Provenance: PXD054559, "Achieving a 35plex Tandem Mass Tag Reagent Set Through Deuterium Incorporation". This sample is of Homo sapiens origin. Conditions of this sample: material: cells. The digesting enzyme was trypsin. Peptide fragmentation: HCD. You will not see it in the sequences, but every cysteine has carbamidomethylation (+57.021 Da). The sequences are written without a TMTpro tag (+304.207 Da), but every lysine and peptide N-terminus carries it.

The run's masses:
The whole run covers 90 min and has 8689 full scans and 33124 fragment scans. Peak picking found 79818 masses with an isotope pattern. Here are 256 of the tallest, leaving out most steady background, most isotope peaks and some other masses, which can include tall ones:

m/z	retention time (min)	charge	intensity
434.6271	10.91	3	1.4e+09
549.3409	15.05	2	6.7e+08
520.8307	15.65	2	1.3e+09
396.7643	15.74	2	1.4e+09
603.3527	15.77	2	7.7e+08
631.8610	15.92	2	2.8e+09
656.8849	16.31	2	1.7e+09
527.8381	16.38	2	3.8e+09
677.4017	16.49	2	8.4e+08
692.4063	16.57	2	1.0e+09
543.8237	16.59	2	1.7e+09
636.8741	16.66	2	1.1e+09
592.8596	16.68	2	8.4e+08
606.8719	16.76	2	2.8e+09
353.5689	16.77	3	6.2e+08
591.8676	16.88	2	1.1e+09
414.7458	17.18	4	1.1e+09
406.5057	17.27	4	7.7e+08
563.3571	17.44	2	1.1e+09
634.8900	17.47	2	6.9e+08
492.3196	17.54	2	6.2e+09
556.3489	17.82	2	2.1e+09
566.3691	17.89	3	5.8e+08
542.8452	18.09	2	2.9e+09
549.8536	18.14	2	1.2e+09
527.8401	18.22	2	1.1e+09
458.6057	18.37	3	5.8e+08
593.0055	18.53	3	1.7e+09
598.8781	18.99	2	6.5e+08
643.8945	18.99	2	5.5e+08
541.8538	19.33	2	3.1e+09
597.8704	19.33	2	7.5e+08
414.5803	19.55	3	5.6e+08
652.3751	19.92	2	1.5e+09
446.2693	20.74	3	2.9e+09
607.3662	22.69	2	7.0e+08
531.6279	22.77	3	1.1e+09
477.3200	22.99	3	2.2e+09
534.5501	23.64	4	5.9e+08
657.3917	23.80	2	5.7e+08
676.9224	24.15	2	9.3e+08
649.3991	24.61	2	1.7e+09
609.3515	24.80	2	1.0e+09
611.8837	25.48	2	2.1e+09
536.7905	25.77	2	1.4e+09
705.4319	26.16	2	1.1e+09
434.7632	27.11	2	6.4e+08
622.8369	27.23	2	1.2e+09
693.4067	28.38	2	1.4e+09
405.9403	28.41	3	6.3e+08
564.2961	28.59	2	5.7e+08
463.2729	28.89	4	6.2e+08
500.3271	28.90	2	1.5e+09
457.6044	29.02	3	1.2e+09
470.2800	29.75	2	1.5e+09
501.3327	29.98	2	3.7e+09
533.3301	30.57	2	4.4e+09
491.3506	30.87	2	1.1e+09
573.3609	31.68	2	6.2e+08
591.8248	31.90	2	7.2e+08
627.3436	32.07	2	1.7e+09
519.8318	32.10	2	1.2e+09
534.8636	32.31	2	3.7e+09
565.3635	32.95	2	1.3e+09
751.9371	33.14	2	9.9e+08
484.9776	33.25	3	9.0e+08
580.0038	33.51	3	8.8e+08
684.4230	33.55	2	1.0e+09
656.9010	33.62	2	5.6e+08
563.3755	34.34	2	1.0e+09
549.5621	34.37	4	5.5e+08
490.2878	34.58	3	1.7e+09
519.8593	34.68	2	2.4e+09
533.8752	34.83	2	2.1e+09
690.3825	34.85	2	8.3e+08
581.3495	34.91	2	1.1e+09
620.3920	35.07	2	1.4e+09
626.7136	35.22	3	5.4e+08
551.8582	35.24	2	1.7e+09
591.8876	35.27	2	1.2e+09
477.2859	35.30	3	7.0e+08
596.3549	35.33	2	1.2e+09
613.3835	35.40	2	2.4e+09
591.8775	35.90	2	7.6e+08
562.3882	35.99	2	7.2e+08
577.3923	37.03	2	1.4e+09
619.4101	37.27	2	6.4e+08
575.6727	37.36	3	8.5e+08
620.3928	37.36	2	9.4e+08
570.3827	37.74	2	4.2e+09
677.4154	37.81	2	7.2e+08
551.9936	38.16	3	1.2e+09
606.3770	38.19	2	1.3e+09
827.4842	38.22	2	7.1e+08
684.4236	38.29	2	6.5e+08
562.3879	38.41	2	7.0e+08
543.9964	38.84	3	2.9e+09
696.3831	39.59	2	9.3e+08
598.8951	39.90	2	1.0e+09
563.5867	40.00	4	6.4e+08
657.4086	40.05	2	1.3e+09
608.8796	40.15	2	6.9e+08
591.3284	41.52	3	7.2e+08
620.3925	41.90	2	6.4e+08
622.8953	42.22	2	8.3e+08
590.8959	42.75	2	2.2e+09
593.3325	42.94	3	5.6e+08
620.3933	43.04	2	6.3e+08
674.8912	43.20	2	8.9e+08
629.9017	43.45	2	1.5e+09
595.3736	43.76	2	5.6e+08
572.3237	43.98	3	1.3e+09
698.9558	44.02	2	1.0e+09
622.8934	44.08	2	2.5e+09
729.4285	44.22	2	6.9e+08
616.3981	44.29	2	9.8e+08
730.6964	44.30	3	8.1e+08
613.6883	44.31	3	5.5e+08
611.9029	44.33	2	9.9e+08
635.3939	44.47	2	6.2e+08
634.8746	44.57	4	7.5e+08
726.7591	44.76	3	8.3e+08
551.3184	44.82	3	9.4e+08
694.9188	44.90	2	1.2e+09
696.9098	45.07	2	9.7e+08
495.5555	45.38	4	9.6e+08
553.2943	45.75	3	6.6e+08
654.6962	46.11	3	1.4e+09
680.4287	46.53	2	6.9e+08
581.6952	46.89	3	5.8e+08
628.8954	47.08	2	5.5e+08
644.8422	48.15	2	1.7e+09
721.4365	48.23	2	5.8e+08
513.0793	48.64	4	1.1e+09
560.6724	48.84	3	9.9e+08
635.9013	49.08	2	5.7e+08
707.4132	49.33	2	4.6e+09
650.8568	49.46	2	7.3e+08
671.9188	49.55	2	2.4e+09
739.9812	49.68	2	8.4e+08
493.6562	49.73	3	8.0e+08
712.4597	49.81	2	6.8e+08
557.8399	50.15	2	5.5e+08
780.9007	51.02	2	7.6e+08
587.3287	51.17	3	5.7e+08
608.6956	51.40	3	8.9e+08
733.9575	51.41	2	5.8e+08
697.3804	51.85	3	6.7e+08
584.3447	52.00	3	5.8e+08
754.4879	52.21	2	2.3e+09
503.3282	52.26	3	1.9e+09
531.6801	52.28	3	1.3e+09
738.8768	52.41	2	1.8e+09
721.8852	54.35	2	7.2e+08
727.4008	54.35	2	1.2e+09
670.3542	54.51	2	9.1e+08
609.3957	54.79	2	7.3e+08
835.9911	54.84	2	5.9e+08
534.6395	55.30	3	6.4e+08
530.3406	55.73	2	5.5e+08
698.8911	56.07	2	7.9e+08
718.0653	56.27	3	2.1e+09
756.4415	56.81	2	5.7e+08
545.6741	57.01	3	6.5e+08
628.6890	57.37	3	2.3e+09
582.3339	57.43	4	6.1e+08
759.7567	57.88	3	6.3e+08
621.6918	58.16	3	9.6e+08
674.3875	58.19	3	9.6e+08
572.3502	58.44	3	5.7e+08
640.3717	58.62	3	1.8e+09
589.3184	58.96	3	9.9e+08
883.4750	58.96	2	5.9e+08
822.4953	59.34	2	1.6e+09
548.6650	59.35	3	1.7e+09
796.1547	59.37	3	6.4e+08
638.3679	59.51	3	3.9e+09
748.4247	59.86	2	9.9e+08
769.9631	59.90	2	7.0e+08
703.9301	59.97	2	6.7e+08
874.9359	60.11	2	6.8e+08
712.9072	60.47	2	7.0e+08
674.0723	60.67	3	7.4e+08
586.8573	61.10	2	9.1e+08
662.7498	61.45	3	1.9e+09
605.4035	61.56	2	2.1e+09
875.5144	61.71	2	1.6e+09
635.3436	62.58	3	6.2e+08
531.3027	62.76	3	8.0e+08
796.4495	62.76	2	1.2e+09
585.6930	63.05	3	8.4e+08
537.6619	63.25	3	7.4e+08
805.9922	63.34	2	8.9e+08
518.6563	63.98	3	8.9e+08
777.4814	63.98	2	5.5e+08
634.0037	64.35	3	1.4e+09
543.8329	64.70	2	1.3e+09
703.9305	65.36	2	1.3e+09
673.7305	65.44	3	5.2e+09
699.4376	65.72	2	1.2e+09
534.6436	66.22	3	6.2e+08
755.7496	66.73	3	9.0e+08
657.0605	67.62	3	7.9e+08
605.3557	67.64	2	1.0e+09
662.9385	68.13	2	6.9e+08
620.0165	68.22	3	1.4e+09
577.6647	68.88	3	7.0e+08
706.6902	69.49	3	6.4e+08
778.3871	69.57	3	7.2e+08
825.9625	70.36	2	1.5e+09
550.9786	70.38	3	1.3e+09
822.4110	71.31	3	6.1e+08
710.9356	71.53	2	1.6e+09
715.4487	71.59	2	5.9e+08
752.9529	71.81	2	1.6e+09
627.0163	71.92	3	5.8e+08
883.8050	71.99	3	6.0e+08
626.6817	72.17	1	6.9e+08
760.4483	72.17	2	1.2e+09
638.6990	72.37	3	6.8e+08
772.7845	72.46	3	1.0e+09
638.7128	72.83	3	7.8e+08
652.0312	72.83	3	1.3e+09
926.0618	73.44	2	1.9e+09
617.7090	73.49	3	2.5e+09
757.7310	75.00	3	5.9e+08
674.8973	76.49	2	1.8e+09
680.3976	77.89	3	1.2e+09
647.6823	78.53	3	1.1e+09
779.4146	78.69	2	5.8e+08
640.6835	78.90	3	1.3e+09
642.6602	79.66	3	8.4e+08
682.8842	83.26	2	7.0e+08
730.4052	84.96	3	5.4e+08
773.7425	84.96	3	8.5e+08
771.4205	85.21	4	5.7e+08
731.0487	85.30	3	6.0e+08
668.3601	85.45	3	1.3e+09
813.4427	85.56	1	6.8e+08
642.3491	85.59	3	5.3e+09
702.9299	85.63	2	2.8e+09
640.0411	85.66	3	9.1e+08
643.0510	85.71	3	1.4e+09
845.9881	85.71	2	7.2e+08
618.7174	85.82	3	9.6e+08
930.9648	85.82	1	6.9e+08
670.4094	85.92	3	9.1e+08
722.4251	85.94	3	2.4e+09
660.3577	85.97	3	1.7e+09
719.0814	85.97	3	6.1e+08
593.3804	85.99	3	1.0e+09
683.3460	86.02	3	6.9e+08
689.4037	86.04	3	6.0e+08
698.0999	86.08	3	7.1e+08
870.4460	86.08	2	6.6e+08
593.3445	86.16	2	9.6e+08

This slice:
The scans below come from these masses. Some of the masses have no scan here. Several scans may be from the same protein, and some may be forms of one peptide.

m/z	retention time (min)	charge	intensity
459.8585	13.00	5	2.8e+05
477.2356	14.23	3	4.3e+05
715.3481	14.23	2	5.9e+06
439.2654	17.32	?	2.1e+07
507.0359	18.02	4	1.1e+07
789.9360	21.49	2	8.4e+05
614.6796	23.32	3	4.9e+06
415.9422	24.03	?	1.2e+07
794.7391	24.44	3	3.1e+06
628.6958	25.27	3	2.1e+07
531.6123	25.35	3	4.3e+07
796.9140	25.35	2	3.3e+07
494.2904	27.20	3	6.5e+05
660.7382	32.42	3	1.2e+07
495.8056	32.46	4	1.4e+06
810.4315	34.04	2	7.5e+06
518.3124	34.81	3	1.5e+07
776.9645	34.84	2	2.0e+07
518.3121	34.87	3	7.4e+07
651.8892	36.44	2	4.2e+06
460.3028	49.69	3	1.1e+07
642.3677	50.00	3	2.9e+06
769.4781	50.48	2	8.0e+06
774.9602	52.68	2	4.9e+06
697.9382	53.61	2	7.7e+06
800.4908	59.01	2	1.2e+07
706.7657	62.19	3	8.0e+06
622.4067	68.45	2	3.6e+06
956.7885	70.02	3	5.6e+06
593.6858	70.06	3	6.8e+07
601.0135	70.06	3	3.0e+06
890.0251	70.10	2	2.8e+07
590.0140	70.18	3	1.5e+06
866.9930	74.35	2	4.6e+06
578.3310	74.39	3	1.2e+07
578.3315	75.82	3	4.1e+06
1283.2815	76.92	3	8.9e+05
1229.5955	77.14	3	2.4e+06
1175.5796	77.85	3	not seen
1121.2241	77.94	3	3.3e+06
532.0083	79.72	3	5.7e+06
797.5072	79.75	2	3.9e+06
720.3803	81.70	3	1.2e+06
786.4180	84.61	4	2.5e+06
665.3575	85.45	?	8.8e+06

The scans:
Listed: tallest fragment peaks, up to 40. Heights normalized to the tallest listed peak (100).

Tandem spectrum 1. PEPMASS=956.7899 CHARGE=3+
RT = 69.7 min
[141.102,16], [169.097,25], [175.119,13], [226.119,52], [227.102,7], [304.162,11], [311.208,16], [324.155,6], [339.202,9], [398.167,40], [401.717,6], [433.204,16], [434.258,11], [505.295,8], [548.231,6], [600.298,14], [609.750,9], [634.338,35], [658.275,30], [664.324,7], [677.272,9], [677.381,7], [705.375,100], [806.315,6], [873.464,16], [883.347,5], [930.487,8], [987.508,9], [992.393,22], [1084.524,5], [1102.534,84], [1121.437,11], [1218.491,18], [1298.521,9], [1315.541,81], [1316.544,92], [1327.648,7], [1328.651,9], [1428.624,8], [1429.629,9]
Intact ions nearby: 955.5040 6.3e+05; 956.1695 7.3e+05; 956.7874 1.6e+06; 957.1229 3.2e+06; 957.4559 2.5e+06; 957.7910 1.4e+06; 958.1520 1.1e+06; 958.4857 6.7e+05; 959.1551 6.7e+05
What it could be:
- EAEAPAGGDPAGLLPPEWEEDEER, 99%
Marked peaks: y1 175.119, y2 304.162, y3 433.204, y4 548.231, y5 677.272, y6 806.315, y7 992.393, y8 1121.437, y9 1218.491, y9 2+ 609.750, y10 1315.541, y10 2+ 658.275, y11 1428.624, b1 434.258, b2 505.295, b3 634.338, b4 705.375, b6 873.464, b7 930.487, b8 987.508, b9 1102.534, b12 1327.648, y10-NH3 1298.521, b9-H2O 1084.524, a4 677.381, AP-CO internal 141.102, AP internal 169.097, PAG internal 226.119, PE internal 227.102, PPE internal 324.155, PAGL internal 339.202, PAGGD internal 398.167, y10 iso1 1316.544, b12 iso1 1328.651, y11 iso1 1429.629

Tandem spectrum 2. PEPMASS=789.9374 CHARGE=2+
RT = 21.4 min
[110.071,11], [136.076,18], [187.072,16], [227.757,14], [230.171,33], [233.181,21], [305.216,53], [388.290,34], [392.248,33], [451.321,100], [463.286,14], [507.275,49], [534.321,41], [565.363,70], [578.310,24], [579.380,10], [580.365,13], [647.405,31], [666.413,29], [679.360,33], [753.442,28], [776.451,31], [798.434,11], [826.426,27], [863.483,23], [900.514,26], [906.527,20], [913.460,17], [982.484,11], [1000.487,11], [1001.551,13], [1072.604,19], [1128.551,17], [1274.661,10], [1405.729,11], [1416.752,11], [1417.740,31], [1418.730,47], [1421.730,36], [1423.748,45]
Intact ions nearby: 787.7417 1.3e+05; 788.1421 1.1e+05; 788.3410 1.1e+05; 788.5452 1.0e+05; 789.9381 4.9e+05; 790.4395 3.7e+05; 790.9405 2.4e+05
What it could be:
- SDATFSSQK, 99%
Marked peaks: y1 451.321, y2 579.380, y3 666.413, y4 753.442, y5 900.514, y6 1001.551, y7 1072.604, b1 392.248, b2 507.275, b3 578.310, b4 679.360, b5 826.426, b6 913.460, b7 1000.487, b8 1128.551, b7-H2O 982.484, a5 798.434, DA internal 187.072, whole tag 305.216

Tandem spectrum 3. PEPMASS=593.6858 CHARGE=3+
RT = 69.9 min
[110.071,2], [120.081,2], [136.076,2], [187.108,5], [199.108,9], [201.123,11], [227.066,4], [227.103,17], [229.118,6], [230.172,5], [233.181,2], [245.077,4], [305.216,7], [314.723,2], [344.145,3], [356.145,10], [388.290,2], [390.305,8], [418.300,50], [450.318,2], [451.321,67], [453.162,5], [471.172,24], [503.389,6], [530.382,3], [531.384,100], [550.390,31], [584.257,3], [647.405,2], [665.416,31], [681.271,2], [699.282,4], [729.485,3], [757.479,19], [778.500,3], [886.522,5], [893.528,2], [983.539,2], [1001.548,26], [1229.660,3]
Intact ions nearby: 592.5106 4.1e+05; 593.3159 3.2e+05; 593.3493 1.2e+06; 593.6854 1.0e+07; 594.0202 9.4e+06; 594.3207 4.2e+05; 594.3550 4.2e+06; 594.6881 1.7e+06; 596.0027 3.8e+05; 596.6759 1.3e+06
What it could be:
- LLPEEDLDVK, 99%
Marked peaks: y1 451.321, y2 550.390, y3 665.416, y4 778.500, y5 893.528, b1 418.300, b2 531.384, b4 757.479, b5 886.522, b6 1001.548, b8 1229.660, y3-H2O 647.405, b6-H2O 983.539, a1 390.305, a2 503.389, a4 729.485, PE-CO internal 199.108, DL-CO internal 201.123, ED-H2O internal 227.066, PE internal 227.103, DL internal 229.118, ED internal 245.077, DLD internal 344.145, PEE internal 356.145, PEED internal 471.172, PEEDL internal 584.257, PEEDLD internal 699.282, whole tag 305.216

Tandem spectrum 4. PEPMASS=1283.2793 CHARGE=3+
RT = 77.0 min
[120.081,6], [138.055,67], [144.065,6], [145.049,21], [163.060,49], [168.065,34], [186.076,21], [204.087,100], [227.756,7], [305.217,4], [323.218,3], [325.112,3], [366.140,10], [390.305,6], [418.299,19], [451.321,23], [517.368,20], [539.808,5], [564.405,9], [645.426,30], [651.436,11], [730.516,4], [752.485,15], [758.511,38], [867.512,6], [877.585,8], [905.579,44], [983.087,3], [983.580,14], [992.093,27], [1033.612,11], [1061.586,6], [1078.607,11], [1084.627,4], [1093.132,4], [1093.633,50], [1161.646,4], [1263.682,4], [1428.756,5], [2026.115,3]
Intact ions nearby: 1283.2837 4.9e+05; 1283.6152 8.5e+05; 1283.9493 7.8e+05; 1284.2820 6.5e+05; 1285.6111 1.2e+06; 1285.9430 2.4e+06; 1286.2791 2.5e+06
What it could be:
- LVQLFPN[Glycan:HexNAc2Hex9]DTSLK, 90%
Marked peaks: y1 451.321, y2 564.405, y3 651.436, y4 752.485, y5 867.512, y7 1078.607, y7 2+ 539.808, b1 418.299, b2 517.368, b3 645.426, b4 758.511, b5 905.579, y7-NH3 1061.586, a1 390.305, a4 730.516, a5 877.585, HexNAc fragment 138.055, HexNAc fragment 144.065, HexNAc-2H2O 168.065, HexNAc-H2O 186.076, HexNAc 204.087, HexHexNAc 366.140, Y0 2+ 992.093, Y1 2+ 1093.633, F immonium 120.081, whole tag 305.217

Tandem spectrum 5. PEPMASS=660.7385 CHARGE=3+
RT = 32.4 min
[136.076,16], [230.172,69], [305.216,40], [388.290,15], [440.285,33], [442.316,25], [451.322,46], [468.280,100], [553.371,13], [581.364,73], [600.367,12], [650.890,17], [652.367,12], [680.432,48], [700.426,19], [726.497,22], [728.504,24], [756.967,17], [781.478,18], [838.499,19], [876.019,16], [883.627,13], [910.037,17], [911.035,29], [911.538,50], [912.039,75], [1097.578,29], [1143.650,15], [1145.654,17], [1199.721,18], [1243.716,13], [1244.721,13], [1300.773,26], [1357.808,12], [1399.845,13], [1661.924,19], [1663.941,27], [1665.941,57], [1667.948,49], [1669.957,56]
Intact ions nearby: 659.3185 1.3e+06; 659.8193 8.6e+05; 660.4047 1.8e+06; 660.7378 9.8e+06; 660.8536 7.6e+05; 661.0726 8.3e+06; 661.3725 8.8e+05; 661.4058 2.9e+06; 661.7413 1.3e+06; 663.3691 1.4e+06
What it could be:
- YIVTGSGDKK, 99%
Marked peaks: y1 451.322, y2 883.627, y2 2+ 442.316, y6 1199.721, y6 2+ 600.367, y7 1300.773, y7 2+ 650.890, y8 1399.845, y8 2+ 700.426, y9 2+ 756.967, b1 468.280, b2 581.364, b3 680.432, b4 781.478, b5 838.499, b8 1097.578, a1 440.285, a2 553.371, Y immonium 136.076, whole tag 305.216

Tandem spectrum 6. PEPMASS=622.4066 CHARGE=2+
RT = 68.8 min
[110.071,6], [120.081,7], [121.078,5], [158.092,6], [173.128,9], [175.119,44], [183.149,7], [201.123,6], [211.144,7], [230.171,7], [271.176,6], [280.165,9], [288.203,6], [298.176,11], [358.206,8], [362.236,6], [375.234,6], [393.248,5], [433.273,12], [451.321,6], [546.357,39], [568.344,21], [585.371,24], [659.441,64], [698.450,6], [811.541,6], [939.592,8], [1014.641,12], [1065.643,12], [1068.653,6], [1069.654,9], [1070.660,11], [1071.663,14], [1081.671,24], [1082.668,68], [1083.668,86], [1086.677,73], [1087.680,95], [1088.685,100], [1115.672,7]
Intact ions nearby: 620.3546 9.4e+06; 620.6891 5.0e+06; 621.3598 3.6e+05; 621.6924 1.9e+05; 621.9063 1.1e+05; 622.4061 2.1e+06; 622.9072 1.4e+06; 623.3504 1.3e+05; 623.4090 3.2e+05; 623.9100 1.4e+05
What it could be:
- GALLPLSIR, 99%
Marked peaks: y1 175.119, y2 288.203, y3 375.234, y5 585.371, y6 698.450, y7 811.541, b1 362.236, b2 433.273, b3 546.357, b4 659.441, y1-NH3 158.092, y2-NH3 271.176, y3-NH3 358.206, y5-NH3 568.344, PLS-H2O internal 280.165, PLS internal 298.176

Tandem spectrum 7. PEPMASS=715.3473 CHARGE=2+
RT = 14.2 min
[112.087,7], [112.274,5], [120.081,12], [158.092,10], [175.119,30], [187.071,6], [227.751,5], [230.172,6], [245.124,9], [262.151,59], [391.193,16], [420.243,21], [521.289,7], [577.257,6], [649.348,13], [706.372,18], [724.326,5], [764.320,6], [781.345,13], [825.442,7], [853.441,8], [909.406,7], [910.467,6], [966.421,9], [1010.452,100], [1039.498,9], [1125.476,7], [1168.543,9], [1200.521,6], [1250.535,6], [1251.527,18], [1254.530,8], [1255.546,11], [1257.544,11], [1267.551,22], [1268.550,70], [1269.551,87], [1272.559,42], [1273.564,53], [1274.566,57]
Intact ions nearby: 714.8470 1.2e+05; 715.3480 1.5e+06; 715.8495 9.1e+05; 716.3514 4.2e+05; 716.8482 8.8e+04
What it could be:
- DTQGFGEESR, 99%
Marked peaks: y1 175.119, y2 262.151, y3 391.193, y5 577.257, y6 724.326, y7 781.345, y8 909.406, y9 1010.452, b1 420.243, b2 521.289, b3 649.348, b4 706.372, b5 853.441, b6 910.467, b7 1039.498, b8 1168.543, y1-NH3 158.092, y2-NH3 245.124, y7-NH3 764.320, a5 825.442, GE internal 187.071, R-NH3 immonium 112.087, F immonium 120.081

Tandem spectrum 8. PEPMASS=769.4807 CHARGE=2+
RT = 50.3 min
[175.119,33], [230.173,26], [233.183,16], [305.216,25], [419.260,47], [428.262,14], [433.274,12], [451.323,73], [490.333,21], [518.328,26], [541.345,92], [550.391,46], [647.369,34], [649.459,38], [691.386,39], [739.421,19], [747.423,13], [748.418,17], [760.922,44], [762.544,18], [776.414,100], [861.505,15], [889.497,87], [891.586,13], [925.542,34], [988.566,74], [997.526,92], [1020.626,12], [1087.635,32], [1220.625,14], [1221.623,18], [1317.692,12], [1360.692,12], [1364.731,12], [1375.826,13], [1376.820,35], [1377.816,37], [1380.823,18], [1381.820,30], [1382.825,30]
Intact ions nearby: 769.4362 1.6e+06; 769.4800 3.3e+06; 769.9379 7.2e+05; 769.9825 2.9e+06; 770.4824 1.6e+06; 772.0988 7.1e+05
What it could be:
- NVEEIVVK, 99%
Marked peaks: y1 451.323, y2 550.391, y3 649.459, y4 762.544, y5 891.586, y6 1020.626, b1 419.260, b2 518.328, b3 647.369, b4 776.414, b5 889.497, b6 988.566, b7 1087.635, a2 490.333, a4 748.418, a5 861.505, whole tag 305.216

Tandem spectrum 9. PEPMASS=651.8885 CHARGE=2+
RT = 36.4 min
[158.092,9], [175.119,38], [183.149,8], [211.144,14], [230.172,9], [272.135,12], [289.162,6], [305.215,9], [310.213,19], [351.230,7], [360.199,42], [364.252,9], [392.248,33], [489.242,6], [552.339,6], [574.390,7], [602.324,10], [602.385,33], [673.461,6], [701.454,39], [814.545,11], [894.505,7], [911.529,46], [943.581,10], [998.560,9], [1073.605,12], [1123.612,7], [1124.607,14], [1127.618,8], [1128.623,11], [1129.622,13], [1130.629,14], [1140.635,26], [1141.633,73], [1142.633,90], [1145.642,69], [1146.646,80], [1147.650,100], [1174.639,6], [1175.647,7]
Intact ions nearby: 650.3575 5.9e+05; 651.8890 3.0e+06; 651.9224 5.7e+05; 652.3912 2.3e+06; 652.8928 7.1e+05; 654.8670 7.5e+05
What it could be:
- SPLVLEANR, 99%
Marked peaks: y1 175.119, y2 289.162, y3 360.199, y4 489.242, y5 602.324, y8 911.529, b1 392.248, b3 602.385, b4 701.454, b5 814.545, b6 943.581, y1-NH3 158.092, y2-NH3 272.135, y8-NH3 894.505, a1 364.252, a3 574.390, a4 673.461, PLV internal 310.213, PLVLE internal 552.339, whole tag 305.215

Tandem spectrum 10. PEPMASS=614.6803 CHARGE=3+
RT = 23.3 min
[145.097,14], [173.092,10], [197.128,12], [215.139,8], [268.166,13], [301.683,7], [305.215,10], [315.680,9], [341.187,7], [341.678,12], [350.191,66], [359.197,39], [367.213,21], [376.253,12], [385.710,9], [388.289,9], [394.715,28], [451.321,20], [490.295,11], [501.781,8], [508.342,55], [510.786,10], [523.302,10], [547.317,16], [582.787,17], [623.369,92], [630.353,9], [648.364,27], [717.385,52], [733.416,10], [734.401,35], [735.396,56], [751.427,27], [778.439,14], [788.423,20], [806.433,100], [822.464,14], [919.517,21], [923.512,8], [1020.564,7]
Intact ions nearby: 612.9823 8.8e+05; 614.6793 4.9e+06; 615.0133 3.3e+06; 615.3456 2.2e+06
What it could be:
- ANGTSALTAQN[Deamidated]GK, 99%
Marked peaks: y1 451.321, y2 508.342, y3 623.369, y4 751.427, y5 822.464, y6 923.512, b1 376.253, b2 490.295, b3 547.317, b4 648.364, b5 735.396, b6 806.433, b7 919.517, b8 1020.564, y4-H2O 733.416, y4-NH3 734.401, b4-H2O 630.353, b5-H2O 717.385, b6-H2O 788.423, a6 778.439, TA-CO internal 145.097, TA internal 173.092, LT-H2O internal 197.128, LT internal 215.139, whole tag 305.215

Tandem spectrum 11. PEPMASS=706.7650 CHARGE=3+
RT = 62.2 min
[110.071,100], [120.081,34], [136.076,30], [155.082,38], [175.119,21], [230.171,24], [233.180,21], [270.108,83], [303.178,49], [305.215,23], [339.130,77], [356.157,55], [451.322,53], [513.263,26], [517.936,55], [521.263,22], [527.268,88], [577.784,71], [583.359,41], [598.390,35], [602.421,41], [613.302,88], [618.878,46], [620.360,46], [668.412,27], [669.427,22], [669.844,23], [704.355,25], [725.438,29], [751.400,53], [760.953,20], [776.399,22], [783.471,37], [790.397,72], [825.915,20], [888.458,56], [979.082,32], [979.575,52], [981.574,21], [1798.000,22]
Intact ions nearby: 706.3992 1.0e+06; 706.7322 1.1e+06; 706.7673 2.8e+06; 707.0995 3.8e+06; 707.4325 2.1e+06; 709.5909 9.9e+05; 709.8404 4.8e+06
What it could be:
- GKIEEAVNAFK, 99%
Marked peaks: y1 451.322, y2 598.390, y3 669.427, y4 783.471, b5 2+ 583.359, b6 2+ 618.878, b7 2+ 668.412, b8 2+ 725.438, b9 2+ 760.953, F immonium 120.081, whole tag 305.215

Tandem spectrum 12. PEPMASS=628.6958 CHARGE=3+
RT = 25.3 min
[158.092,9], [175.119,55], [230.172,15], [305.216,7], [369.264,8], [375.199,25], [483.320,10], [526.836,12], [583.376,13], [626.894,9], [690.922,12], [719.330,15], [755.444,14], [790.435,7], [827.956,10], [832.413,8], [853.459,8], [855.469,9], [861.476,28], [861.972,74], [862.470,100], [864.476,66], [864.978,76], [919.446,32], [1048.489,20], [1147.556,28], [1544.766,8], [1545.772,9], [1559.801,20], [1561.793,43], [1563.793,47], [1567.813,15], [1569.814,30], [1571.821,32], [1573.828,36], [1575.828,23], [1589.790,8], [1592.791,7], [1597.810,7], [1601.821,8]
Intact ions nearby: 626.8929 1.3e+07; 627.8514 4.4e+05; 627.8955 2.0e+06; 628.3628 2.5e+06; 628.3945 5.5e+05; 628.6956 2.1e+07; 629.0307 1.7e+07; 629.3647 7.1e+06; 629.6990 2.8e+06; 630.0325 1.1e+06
What it could be:
- KVESLSQEAER, 99%
Marked peaks: y1 175.119, y3 375.199, y6 719.330, y7 832.413, y8 919.446, y9 1048.489, y10 1147.556, b1 2+ 369.264, b3 2+ 483.320, b4 2+ 526.836, b5 2+ 583.376, b6 2+ 626.894, b7 2+ 690.922, b8 2+ 755.444, b10 2+ 855.469, y1-NH3 158.092, whole tag 305.216

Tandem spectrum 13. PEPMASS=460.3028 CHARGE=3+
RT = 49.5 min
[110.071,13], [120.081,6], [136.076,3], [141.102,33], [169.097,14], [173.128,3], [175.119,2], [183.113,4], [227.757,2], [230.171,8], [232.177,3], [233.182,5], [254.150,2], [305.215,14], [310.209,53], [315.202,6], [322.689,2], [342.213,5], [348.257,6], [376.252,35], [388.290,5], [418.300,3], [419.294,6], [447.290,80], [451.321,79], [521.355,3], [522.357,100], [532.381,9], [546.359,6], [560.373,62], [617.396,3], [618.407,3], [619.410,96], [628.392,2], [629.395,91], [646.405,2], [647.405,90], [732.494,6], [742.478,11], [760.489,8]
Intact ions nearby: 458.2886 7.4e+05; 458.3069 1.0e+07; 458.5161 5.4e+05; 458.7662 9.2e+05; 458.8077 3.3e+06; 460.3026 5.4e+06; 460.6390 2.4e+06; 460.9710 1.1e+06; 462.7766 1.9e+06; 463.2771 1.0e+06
What it could be:
- AALSLPAK, 99%
Marked peaks: y1 451.321, y2 522.357, y3 619.410, y3 2+ 310.209, y4 732.494, b1 376.252, b2 447.290, b3 560.373, b4 647.405, b5 760.489, b4-H2O 629.395, b5-H2O 742.478, a1 348.257, a2 419.294, a3 532.381, PA-CO internal 141.102, PA internal 169.097, whole tag 305.215

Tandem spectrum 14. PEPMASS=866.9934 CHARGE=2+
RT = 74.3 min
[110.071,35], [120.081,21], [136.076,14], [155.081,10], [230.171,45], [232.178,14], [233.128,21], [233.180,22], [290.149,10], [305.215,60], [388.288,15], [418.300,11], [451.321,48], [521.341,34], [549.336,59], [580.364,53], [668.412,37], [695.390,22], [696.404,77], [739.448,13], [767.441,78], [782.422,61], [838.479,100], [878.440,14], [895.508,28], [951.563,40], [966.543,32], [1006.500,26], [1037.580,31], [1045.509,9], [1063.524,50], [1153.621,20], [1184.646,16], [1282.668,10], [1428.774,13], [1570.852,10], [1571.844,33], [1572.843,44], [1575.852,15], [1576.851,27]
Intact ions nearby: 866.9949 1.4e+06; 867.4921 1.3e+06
What it could be:
- PFFAAISDEK, 99%
Marked peaks: y1 451.321, y2 580.364, y3 695.390, y4 782.422, y5 895.508, y6 966.543, y7 1037.580, y8 1184.646, b2 549.336, b3 696.404, b4 767.441, b5 838.479, b6 951.563, b8 1153.621, b9 1282.668, a2 521.341, a3 668.412, a4 739.448, FAA internal 290.149, F immonium 120.081, whole tag 305.215

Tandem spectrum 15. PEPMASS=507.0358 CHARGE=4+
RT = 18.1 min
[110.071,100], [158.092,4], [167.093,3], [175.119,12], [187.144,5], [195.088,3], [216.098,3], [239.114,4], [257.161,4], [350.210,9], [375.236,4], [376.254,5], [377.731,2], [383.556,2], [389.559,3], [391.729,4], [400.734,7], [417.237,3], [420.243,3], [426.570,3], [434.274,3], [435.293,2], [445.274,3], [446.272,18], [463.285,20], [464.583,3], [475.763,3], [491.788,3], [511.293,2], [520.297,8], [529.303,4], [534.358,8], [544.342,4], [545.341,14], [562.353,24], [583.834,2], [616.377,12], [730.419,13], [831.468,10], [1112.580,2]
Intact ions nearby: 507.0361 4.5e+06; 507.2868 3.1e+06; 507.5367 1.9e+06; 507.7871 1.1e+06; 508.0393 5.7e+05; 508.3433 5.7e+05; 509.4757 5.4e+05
What it could be:
- ASVHTLSGHTNAVATVR, 99%
Marked peaks: y1 175.119, y3 375.236, y4 446.272, y5 545.341, y6 616.377, y7 730.419, y8 831.468, y11 1112.580, b1 376.254, b2 463.285, b3 562.353, b4 2+ 350.210, b5 2+ 400.734, b8 2+ 529.303, y1-NH3 158.092, y2-NH3 257.161, y9-H2O 2+ 475.763, b2-H2O 445.274, b3-H2O 544.342, b5-H2O 2+ 391.729, b7-H2O 2+ 491.788, b8-H2O 2+ 520.297, a2 435.293, a3 534.358, GH-CO internal 167.093, GH internal 195.088, TN internal 216.098, HT internal 239.114, H immonium 110.071

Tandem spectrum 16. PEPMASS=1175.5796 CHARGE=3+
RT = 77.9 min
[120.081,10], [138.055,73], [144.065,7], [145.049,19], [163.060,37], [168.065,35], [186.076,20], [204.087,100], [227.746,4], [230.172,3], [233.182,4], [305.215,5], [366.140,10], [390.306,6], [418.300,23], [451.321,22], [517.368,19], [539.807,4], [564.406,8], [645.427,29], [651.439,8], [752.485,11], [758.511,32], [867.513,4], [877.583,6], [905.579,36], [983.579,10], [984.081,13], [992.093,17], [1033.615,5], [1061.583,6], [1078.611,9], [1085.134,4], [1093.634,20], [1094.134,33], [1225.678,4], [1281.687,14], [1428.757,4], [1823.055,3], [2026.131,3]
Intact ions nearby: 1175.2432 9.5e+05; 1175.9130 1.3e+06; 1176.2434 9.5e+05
What it could be:
- LVQLFPN[Glycan:HexNAc2Hex7]DTSLK as its M+1 isotope, 90%
Marked peaks: y1 451.321, y2 564.406, y3 651.439, y4 752.485, y5 867.513, y7 1078.611, y7 2+ 539.807, y8 1225.678, b1 418.300, b2 517.368, b3 645.427, b4 758.511, b5 905.579, y7-NH3 1061.583, a1 390.306, a5 877.583, HexNAc fragment 138.055, HexNAc fragment 144.065, HexNAc-2H2O 168.065, HexNAc-H2O 186.076, HexNAc 204.087, HexHexNAc 366.140, Y0 2+ 992.093, Y1 2+ 1093.634, F immonium 120.081, whole tag 305.215, Y1 2+ iso1 1094.134

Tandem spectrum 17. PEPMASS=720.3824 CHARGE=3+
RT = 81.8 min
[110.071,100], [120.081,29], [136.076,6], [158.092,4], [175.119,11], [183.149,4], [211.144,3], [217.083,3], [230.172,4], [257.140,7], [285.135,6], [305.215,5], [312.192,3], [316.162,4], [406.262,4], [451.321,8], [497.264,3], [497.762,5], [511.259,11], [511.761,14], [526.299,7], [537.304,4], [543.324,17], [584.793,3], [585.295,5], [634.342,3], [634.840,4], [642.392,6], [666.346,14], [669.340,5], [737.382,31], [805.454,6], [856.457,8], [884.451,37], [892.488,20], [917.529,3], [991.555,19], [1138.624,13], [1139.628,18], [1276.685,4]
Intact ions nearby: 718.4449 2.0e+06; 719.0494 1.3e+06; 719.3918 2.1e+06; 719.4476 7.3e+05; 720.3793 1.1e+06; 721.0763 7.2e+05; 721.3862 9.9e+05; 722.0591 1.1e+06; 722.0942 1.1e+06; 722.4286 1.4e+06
What it could be:
- TMEAFHFVSYVPITGR, 99%
Marked peaks: y1 175.119, y5 543.324, y6 642.392, y7 805.454, y8 892.488, y9 991.555, y10 1138.624, y15 3+ 585.295, b1 406.262, b2 537.304, b3 666.346, b4 737.382, b5 884.451, b6 2+ 511.259, b7 2+ 584.793, y1-NH3 158.092, y3-NH3 316.162, y5-NH3 526.299, a5 856.457, PI-CO internal 183.149, PI internal 211.144, FH-CO internal 257.140, FH internal 285.135, PIT internal 312.192, H immonium 110.071, F immonium 120.081, Y immonium 136.076, whole tag 305.215, b6 2+ iso1 511.761, y10 iso1 1139.628

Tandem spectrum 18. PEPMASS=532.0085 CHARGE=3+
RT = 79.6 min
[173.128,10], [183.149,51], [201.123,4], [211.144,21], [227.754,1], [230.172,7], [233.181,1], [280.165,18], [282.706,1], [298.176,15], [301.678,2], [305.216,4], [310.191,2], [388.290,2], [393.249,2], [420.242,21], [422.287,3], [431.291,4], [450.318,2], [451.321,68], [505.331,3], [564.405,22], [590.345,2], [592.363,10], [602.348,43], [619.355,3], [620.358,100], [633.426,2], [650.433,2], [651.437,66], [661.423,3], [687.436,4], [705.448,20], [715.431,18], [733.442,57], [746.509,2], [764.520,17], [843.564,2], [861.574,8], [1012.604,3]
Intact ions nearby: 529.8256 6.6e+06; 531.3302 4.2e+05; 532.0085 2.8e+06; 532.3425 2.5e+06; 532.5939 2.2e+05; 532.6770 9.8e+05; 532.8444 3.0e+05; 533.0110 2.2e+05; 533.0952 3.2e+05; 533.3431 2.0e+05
What it could be:
- DLSIPLSIK, 99%
Marked peaks: y1 451.321, y2 564.405, y2 2+ 282.706, y3 651.437, y4 764.520, y5 861.574, y5 2+ 431.291, b1 420.242, b3 620.358, b4 733.442, y3-H2O 633.426, y4-H2O 746.509, y5-H2O 843.564, y5-H2O 2+ 422.287, b3-H2O 602.348, b4-H2O 715.431, b7-H2O 1012.604, a2 505.331, a3 592.363, a4 705.448, LS-CO internal 173.128, IP-CO internal 183.149, LS internal 201.123, IP internal 211.144, SIP-H2O internal 280.165, SIP internal 298.176, whole tag 305.216

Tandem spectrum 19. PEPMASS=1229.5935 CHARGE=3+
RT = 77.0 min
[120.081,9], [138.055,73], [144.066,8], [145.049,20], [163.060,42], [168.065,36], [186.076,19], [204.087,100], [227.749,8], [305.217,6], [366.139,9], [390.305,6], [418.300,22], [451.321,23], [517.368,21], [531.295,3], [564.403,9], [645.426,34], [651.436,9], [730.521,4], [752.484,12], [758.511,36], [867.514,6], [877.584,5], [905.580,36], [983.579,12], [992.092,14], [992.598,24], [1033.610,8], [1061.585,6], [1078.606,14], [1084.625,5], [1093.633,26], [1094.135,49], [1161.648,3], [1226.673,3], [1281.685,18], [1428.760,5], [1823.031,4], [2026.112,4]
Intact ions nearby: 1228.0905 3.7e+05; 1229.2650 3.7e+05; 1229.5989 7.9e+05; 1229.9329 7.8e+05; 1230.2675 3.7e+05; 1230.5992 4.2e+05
What it could be:
- LVQLFPN[Glycan:HexNAc2Hex8]DTSLK as its M+1 isotope, 90%
Marked peaks: y1 451.321, y2 564.403, y3 651.436, y4 752.484, y5 867.514, y7 1078.606, b1 418.300, b2 517.368, b3 645.426, b4 758.511, b5 905.580, y7-NH3 1061.585, y7-NH3 2+ 531.295, a1 390.305, a5 877.584, HexNAc fragment 138.055, HexNAc fragment 144.066, HexNAc-2H2O 168.065, HexNAc-H2O 186.076, HexNAc 204.087, HexHexNAc 366.139, Y0 2+ 992.092, Y1 2+ 1093.633, F immonium 120.081, whole tag 305.217, Y0 2+ iso1 992.598, Y1 2+ iso1 1094.135

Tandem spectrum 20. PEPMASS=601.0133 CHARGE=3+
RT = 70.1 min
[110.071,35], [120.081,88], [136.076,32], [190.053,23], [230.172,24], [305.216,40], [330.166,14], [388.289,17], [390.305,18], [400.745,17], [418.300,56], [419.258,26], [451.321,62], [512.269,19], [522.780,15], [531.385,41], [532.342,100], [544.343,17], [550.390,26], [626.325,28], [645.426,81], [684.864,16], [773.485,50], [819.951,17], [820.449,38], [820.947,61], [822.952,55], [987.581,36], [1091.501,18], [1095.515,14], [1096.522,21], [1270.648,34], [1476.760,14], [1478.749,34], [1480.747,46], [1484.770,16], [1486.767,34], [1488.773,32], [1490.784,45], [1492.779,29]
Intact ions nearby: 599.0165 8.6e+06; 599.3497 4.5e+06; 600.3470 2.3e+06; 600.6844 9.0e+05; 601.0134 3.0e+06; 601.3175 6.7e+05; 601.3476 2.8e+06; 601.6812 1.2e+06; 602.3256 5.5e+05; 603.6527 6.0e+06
Relative to scan 3, the neutral mass is about 21.98 Da heavier. Recurring here: that scan's b1, b2, y1 and y2.
What it could be:
- LLPEEDLDVK with a sodium ion in place of a proton (+21.982 Da) (unlocalised), 90%
Marked peaks: y1 451.321, y2 550.390, y6 2+ 522.780, y8 1270.648, b1 418.300, b2 531.385, a1 390.305, whole tag 305.216

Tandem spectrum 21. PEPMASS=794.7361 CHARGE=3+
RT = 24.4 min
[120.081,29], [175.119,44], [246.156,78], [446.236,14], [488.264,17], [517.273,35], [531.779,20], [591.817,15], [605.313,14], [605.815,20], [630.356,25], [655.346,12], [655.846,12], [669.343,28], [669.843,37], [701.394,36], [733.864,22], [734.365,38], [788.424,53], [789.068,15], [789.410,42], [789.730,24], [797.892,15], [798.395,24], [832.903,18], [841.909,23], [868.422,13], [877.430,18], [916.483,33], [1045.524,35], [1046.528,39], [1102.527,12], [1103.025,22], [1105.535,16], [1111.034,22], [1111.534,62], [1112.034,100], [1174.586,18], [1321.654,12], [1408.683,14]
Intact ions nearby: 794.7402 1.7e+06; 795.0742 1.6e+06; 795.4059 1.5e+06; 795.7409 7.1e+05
What it could be:
- RQQEESFQEQSALAAEAR, 99%
Marked peaks: y1 175.119, y2 246.156, y4 446.236, y5 517.273, y6 630.356, y7 701.394, y8 788.424, y9 916.483, y10 1045.524, b5 2+ 488.264, b6 2+ 531.779, b7 2+ 605.313, b8 2+ 669.343, b9 2+ 733.864, b10 2+ 797.892, precursor-NH3 3+ 789.068, F immonium 120.081, b7 2+ iso1 605.815, b8 2+ iso1 669.843, b9 2+ iso1 734.365, b10 2+ iso1 798.395, y10 iso1 1046.528

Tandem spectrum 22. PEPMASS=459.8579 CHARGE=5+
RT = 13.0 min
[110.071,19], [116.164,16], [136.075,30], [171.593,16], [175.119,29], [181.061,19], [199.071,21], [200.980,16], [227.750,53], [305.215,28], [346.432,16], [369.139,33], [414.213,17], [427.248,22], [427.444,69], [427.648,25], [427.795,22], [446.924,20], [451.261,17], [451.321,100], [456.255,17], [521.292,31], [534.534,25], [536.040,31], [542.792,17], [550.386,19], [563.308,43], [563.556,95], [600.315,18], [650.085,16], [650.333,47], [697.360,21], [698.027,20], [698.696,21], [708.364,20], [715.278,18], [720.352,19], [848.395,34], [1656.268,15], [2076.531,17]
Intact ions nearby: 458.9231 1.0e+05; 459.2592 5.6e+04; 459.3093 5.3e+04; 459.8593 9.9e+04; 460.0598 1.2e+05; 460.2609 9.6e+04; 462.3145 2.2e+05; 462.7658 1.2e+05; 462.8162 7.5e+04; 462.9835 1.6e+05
What it could be: not identified

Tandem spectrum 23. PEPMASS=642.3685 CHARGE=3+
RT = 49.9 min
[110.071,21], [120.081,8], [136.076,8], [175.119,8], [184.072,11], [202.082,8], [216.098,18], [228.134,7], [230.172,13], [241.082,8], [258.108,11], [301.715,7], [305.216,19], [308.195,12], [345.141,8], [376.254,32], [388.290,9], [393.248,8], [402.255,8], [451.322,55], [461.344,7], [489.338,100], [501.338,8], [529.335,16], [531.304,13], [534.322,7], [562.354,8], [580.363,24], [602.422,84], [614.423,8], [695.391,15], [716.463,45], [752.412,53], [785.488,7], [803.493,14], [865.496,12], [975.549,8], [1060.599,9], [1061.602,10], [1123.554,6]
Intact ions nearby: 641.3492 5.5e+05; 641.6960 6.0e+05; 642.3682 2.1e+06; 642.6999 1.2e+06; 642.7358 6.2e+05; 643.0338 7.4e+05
What it could be:
- ALINSQELGDEK, 99%
Marked peaks: y1 451.322, y2 580.363, y3 695.391, y4 752.412, y5 865.496, b1 376.254, b2 489.338, b3 602.422, b4 716.463, b5 803.493, b7 1060.599, y2-H2O 562.354, b5-H2O 785.488, a2 461.344, NS-H2O internal 184.072, NS internal 202.082, SQ internal 216.098, IN internal 228.134, QE internal 258.108, SQE internal 345.141, whole tag 305.216, b7 iso1 1061.602

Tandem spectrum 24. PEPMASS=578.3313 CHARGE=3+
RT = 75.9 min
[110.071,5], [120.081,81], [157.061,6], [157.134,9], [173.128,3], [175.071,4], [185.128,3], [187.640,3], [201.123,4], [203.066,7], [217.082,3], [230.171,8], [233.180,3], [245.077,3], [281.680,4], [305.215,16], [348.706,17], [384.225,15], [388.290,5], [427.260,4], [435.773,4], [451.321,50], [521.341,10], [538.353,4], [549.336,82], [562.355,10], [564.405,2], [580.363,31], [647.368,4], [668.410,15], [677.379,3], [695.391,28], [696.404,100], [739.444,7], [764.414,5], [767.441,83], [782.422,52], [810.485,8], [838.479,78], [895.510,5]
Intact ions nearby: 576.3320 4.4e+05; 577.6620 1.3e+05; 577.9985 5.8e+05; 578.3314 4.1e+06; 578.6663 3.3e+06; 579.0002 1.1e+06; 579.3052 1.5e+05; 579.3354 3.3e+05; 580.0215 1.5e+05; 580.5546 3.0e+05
The same neutral mass as scan 14, at another charge, but 2 min later. Shared peaks include that scan's b3, b4, b5, y1, y2, y3, y4 and y5.
What it could be:
- PFFAAISDEK, 99%
Marked peaks: y1 451.321, y2 580.363, y3 695.391, y4 782.422, y5 895.510, b2 549.336, b3 696.404, b4 767.441, b5 838.479, y2-H2O 562.355, y2-H2O 2+ 281.680, y3-H2O 677.379, y4-H2O 764.414, a2 521.341, a3 668.410, a4 739.444, a5 810.485, AI-CO internal 157.134, IS-CO internal 173.128, SD-CO internal 175.071, AI internal 185.128, IS internal 201.123, SD internal 203.066, DE-CO internal 217.082, DE internal 245.077, F immonium 120.081, whole tag 305.215

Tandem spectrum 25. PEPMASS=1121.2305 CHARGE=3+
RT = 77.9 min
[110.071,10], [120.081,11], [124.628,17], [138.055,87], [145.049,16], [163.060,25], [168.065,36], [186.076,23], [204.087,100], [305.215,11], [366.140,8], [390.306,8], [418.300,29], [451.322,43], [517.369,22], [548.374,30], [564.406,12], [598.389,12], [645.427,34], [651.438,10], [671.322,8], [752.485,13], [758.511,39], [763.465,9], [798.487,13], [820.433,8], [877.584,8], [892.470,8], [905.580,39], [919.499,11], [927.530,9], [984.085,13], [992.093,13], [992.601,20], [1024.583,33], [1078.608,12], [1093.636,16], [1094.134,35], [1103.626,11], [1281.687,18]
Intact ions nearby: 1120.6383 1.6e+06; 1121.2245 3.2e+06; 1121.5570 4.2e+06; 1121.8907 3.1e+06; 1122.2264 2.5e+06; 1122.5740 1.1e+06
What it could be:
- LVQLFPNDTSLK with an N-glycan of about 1378 Da, composition not settled, 90%
Marked peaks: y1 451.322, y2 564.406, y3 651.438, y4 752.485, y7 1078.608, b1 418.300, b2 517.369, b3 645.427, b4 758.511, b5 905.580, a1 390.306, a5 877.584, HexNAc fragment 138.055, HexNAc-2H2O 168.065, HexNAc-H2O 186.076, HexNAc 204.087, HexHexNAc 366.140, Y0 2+ 992.093, Y1 2+ 1093.636, F immonium 120.081, whole tag 305.215, Y0 2+ iso1 992.601, Y1 2+ iso1 1094.134

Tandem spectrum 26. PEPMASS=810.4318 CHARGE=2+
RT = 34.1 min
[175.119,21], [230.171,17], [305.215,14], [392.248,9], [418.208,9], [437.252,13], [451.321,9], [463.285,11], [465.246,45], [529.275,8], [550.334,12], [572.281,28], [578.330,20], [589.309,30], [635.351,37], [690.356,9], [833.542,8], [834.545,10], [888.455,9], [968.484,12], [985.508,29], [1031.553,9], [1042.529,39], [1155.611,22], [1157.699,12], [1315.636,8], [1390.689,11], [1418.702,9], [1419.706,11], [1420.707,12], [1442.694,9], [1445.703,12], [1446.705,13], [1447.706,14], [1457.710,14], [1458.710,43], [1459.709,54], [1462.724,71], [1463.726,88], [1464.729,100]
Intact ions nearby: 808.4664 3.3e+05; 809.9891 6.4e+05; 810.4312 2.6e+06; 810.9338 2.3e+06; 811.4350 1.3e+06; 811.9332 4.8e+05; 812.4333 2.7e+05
What it could be:
- CLGPPTTPGPYR, 99%
Marked peaks: y1 175.119, y5 589.309, y6 690.356, y8 888.455, y9 985.508, y10 1042.529, y11 1155.611, b1 465.246, b2 578.330, b3 635.351, b7 1031.553, y3-NH3 418.208, y5-NH3 572.281, y9-NH3 968.484, a1 437.252, a2 550.334, whole tag 305.215

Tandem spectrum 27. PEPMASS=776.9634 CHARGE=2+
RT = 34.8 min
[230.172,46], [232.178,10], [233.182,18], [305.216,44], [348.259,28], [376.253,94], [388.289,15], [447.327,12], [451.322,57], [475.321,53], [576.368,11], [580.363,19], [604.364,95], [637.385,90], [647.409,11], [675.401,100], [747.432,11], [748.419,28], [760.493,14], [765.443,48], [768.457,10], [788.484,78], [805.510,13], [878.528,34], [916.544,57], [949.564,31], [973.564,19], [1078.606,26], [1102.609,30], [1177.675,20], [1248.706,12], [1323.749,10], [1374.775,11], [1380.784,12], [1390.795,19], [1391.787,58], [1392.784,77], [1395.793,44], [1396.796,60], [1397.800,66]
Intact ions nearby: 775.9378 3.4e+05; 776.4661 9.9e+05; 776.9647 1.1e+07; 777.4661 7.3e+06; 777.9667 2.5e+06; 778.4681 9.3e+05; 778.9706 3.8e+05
What it could be:
- AVEALQGEK, 99%
Marked peaks: y1 451.322, y2 580.363, y3 637.385, y4 765.443, y5 878.528, y6 949.564, y7 1078.606, y8 1177.675, b1 376.253, b2 475.321, b3 604.364, b4 675.401, b5 788.484, b6 916.544, b7 973.564, b8 1102.609, y4-H2O 747.432, y4-NH3 748.419, a1 348.259, a2 447.327, a3 576.368, a4 647.409, a5 760.493, precursor-NH3 2+ 768.457, whole tag 305.216

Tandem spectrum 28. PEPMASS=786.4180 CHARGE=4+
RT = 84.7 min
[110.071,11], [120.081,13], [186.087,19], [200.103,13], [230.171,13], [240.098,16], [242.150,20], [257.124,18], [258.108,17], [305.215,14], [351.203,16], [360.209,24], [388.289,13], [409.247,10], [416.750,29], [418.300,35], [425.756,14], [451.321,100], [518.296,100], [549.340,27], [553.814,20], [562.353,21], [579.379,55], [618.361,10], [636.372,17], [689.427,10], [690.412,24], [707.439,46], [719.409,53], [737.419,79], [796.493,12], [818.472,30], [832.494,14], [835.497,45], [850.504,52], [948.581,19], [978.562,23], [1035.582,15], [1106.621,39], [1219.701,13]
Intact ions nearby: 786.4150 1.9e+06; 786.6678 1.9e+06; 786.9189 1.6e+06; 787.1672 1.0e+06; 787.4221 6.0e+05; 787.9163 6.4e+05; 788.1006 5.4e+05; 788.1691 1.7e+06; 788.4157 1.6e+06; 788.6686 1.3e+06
What it could be:
- IMSTLQGALAQESACNNTLQQQK, 99%
Marked peaks: y1 451.321, y2 579.379, y3 707.439, y4 835.497, y5 948.581, b1 418.300, b2 549.340, b3 636.372, b4 737.419, b5 850.504, b6 978.562, b7 1035.582, b8 1106.621, b9 1219.701, y2-NH3 562.353, y3-H2O 689.427, y3-NH3 690.412, y4-NH3 818.472, b3-H2O 618.361, b4-H2O 719.409, b5-H2O 832.494, QG internal 186.087, AQ internal 200.103, QE-H2O internal 240.098, LQ internal 242.150, QQ internal 257.124, QE internal 258.108, whole tag 305.215

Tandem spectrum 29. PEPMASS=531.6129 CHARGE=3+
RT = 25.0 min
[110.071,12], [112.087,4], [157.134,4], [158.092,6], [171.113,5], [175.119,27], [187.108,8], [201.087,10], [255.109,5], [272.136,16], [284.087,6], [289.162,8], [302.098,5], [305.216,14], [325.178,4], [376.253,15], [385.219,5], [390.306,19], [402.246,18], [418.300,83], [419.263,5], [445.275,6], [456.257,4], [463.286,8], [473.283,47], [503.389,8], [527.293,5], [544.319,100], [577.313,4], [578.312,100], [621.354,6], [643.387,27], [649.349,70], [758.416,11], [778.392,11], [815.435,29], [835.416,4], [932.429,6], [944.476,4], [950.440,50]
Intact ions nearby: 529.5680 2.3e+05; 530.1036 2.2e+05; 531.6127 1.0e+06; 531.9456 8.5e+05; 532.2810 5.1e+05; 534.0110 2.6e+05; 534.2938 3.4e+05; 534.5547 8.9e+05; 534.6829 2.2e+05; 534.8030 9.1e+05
What it could be:
- ASDAEGDVAALNR, 99%
Marked peaks: y1 175.119, y2 289.162, y3 402.246, y4 473.283, y5 544.319, y6 643.387, y7 758.416, y8 815.435, y9 944.476, b1 376.253, b2 463.286, b3 578.312, b4 649.349, b5 778.392, b6 835.416, b7 950.440, y1-NH3 158.092, y2-NH3 272.136, y3-NH3 385.219, y4-NH3 456.257, y5-NH3 527.293, b2-H2O 445.275, b7-H2O 932.429, a4 621.354, VA internal 171.113, AE internal 201.087, EGD-H2O internal 284.087, EGD internal 302.098, R-NH3 immonium 112.087, whole tag 305.216

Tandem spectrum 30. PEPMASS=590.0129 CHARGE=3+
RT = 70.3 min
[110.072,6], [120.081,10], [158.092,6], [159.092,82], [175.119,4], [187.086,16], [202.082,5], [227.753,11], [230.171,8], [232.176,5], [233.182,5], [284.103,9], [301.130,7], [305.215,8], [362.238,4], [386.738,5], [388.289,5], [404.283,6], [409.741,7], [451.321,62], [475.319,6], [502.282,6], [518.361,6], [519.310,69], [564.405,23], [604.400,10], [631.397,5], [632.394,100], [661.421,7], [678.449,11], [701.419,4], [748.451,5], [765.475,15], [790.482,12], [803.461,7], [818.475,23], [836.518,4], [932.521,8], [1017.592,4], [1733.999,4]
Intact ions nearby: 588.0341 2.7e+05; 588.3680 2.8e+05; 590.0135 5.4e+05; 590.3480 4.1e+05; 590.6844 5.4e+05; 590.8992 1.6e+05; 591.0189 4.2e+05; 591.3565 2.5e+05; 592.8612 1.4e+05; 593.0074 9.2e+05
What it could be:
- VDLWNASNLK, 99%
Marked peaks: y1 451.321, y2 564.405, y3 678.449, y4 765.475, y5 836.518, b1 404.283, b2 519.310, b3 632.394, b4 818.475, b5 932.521, y3-NH3 661.421, y4-NH3 748.451, a3 604.400, a4 790.482, SN internal 202.082, WN internal 301.130, W immonium 159.092, whole tag 305.215

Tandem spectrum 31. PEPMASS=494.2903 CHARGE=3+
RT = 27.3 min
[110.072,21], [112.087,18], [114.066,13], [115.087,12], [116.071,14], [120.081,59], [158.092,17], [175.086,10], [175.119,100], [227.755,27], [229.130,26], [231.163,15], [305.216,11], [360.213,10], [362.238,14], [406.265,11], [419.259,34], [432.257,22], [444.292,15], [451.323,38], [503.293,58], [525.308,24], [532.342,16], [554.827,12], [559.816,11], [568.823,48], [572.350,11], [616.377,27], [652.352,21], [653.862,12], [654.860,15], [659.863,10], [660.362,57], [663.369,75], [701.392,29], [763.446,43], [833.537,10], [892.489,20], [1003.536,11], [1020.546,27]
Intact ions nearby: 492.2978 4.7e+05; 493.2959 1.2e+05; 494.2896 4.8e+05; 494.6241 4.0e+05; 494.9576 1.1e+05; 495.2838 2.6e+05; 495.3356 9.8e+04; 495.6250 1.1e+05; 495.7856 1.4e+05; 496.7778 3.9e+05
What it could be:
- RQEFLASVAR, 99%
Marked peaks: y1 175.119, y4 432.257, y5 503.293, y6 616.377, y7 763.446, y8 892.489, y9 1020.546, b1 2+ 231.163, b6 2+ 525.308, b7 2+ 568.823, y1-NH3 158.092, y2-NH3 229.130, b2-NH3 572.350, b3-NH3 701.392, b7-H2O 2+ 559.816, R-NH3 immonium 112.087, F immonium 120.081, whole tag 305.216

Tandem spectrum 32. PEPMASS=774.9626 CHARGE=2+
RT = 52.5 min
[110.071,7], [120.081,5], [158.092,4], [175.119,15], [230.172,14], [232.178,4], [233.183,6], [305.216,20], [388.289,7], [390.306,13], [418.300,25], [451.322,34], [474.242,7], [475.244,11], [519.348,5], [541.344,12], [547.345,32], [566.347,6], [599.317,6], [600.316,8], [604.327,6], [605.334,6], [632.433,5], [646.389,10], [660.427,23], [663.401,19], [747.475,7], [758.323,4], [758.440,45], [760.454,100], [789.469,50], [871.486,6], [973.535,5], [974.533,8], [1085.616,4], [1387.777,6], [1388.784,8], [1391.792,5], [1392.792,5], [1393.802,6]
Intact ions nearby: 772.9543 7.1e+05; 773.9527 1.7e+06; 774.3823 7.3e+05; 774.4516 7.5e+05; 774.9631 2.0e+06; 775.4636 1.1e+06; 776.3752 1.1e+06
What it could be:
- IELEPPDK, 99%
Marked peaks: y1 451.322, y2 566.347, y3 663.401, y4 760.454, b1 418.300, b2 547.345, b3 660.427, b4 789.469, y5-H2O 871.486, a1 390.306, a2 519.348, a3 632.433, whole tag 305.216

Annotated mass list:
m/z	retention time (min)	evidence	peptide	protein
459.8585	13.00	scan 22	unassigned	-
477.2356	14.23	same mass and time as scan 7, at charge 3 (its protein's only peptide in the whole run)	DTQGFGEESR	SMIM7 (rests on one peptide)
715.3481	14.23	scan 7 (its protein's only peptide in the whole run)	DTQGFGEESR	SMIM7 (rests on one peptide)
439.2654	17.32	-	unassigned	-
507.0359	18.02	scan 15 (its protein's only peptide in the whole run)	ASVHTLSGHTNAVATVR	PLRG1 (rests on one peptide)
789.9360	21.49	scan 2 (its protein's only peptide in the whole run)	SDATFSSQK	EFCAB7 (rests on one peptide)
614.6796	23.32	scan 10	ANGTSALTAQN[Deamidated]GK	NOLC1
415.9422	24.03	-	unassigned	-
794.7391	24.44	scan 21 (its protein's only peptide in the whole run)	RQQEESFQEQSALAAEAR	TSEN34 (rests on one peptide)
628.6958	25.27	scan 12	KVESLSQEAER	CHMP7
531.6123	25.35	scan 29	ASDAEGDVAALNR	a variant or close relative of TPM4
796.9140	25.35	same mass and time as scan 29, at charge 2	ASDAEGDVAALNR	a variant or close relative of TPM4
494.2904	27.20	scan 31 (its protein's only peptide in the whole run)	RQEFLASVAR	ANKIB1 (rests on one peptide)
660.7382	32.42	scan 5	YIVTGSGDKK	TLE1 (or a close relative)
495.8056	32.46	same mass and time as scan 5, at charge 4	YIVTGSGDKK	TLE1 (or a close relative)
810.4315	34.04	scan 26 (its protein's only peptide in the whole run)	CLGPPTTPGPYR	MPG (rests on one peptide)
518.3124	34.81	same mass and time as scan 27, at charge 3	AVEALQGEK	BUB1B
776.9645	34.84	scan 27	AVEALQGEK	BUB1B
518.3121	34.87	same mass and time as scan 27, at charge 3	AVEALQGEK	BUB1B
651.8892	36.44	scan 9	SPLVLEANR	BAP1
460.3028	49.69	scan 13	AALSLPAK	NOLC1
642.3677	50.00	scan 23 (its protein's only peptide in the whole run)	ALINSQELGDEK	ING2 (rests on one peptide)
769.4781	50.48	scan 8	NVEEIVVK	HEATR1 (or a close relative)
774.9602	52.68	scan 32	IELEPPDK	HEATR1
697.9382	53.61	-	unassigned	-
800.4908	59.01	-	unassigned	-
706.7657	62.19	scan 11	GKIEEAVNAFK	ASPH
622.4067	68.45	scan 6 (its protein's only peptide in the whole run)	GALLPLSIR	EXOC2 (rests on one peptide)
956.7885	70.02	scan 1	EAEAPAGGDPAGLLPPEWEEDEER	CHMP7
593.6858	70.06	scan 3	LLPEEDLDVK	BUB1B
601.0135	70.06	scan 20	LLPEEDLDVK with a sodium ion in place of a proton (+21.982 Da) (unlocalised)	BUB1B
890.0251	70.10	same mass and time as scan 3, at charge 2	LLPEEDLDVK	BUB1B
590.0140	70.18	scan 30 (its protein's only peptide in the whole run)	VDLWNASNLK	RASA3 (rests on one peptide)
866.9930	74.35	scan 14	PFFAAISDEK	HEATR1
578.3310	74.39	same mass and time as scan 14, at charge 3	PFFAAISDEK	HEATR1
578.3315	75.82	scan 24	PFFAAISDEK	HEATR1
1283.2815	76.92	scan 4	LVQLFPN[Glycan:HexNAc2Hex9]DTSLK	ASPH
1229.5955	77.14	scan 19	LVQLFPN[Glycan:HexNAc2Hex8]DTSLK as its M+1 isotope	ASPH
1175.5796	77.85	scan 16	LVQLFPN[Glycan:HexNAc2Hex7]DTSLK as its M+1 isotope	ASPH
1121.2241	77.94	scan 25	LVQLFPNDTSLK, glycosylated (about 1378 Da of glycan, composition uncertain)	ASPH
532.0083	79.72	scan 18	DLSIPLSIK	BAP1
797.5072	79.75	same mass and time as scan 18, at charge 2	DLSIPLSIK	BAP1
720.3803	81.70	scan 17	TMEAFHFVSYVPITGR	BAP1
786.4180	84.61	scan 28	IMSTLQGALAQESACNNTLQQQK	BUB1B
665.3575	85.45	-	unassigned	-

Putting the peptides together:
- Scans 1 and 12: 2 peptides of Charged multivesicular body protein 7 (CHMP7, Q8WUX9). These scans cover residues 7-30 and 254-264 of its 453 residues.
- Scans 3, 20, 27 and 28: 3 peptides of Mitotic checkpoint serine/threonine-protein kinase BUB1 beta (BUB1B, O60566). These scans cover residues 37-59, 105-113 and 638-647 of its 1050 residues.
- Scans 4, 11, 16, 19 and 25: 2 peptides of Aspartyl/asparaginyl beta-hydroxylase (ASPH, Q12797). These scans cover residues 355-365 and 446-457 of its 758 residues.
- Scans 8, 14, 24 and 32: 3 peptides of HEAT repeat-containing protein 1 (HEATR1, Q9H583). These scans cover residues 1113-1122, 1163-1170 and 1371-1378 of its 2144 residues. 1 of the peptides could also come from a close relative.
- Scans 9, 17 and 18: 3 peptides of Ubiquitin carboxyl-terminal hydrolase BAP1 (BAP1, Q92560). These scans cover residues 164-179, 292-300 and 458-466 of its 729 residues.
- Scans 10 and 13: 2 peptides of Nucleolar and coiled-body phosphoprotein 1 (NOLC1, Q14978). These scans cover residues 453-460 and 546-558 of its 699 residues.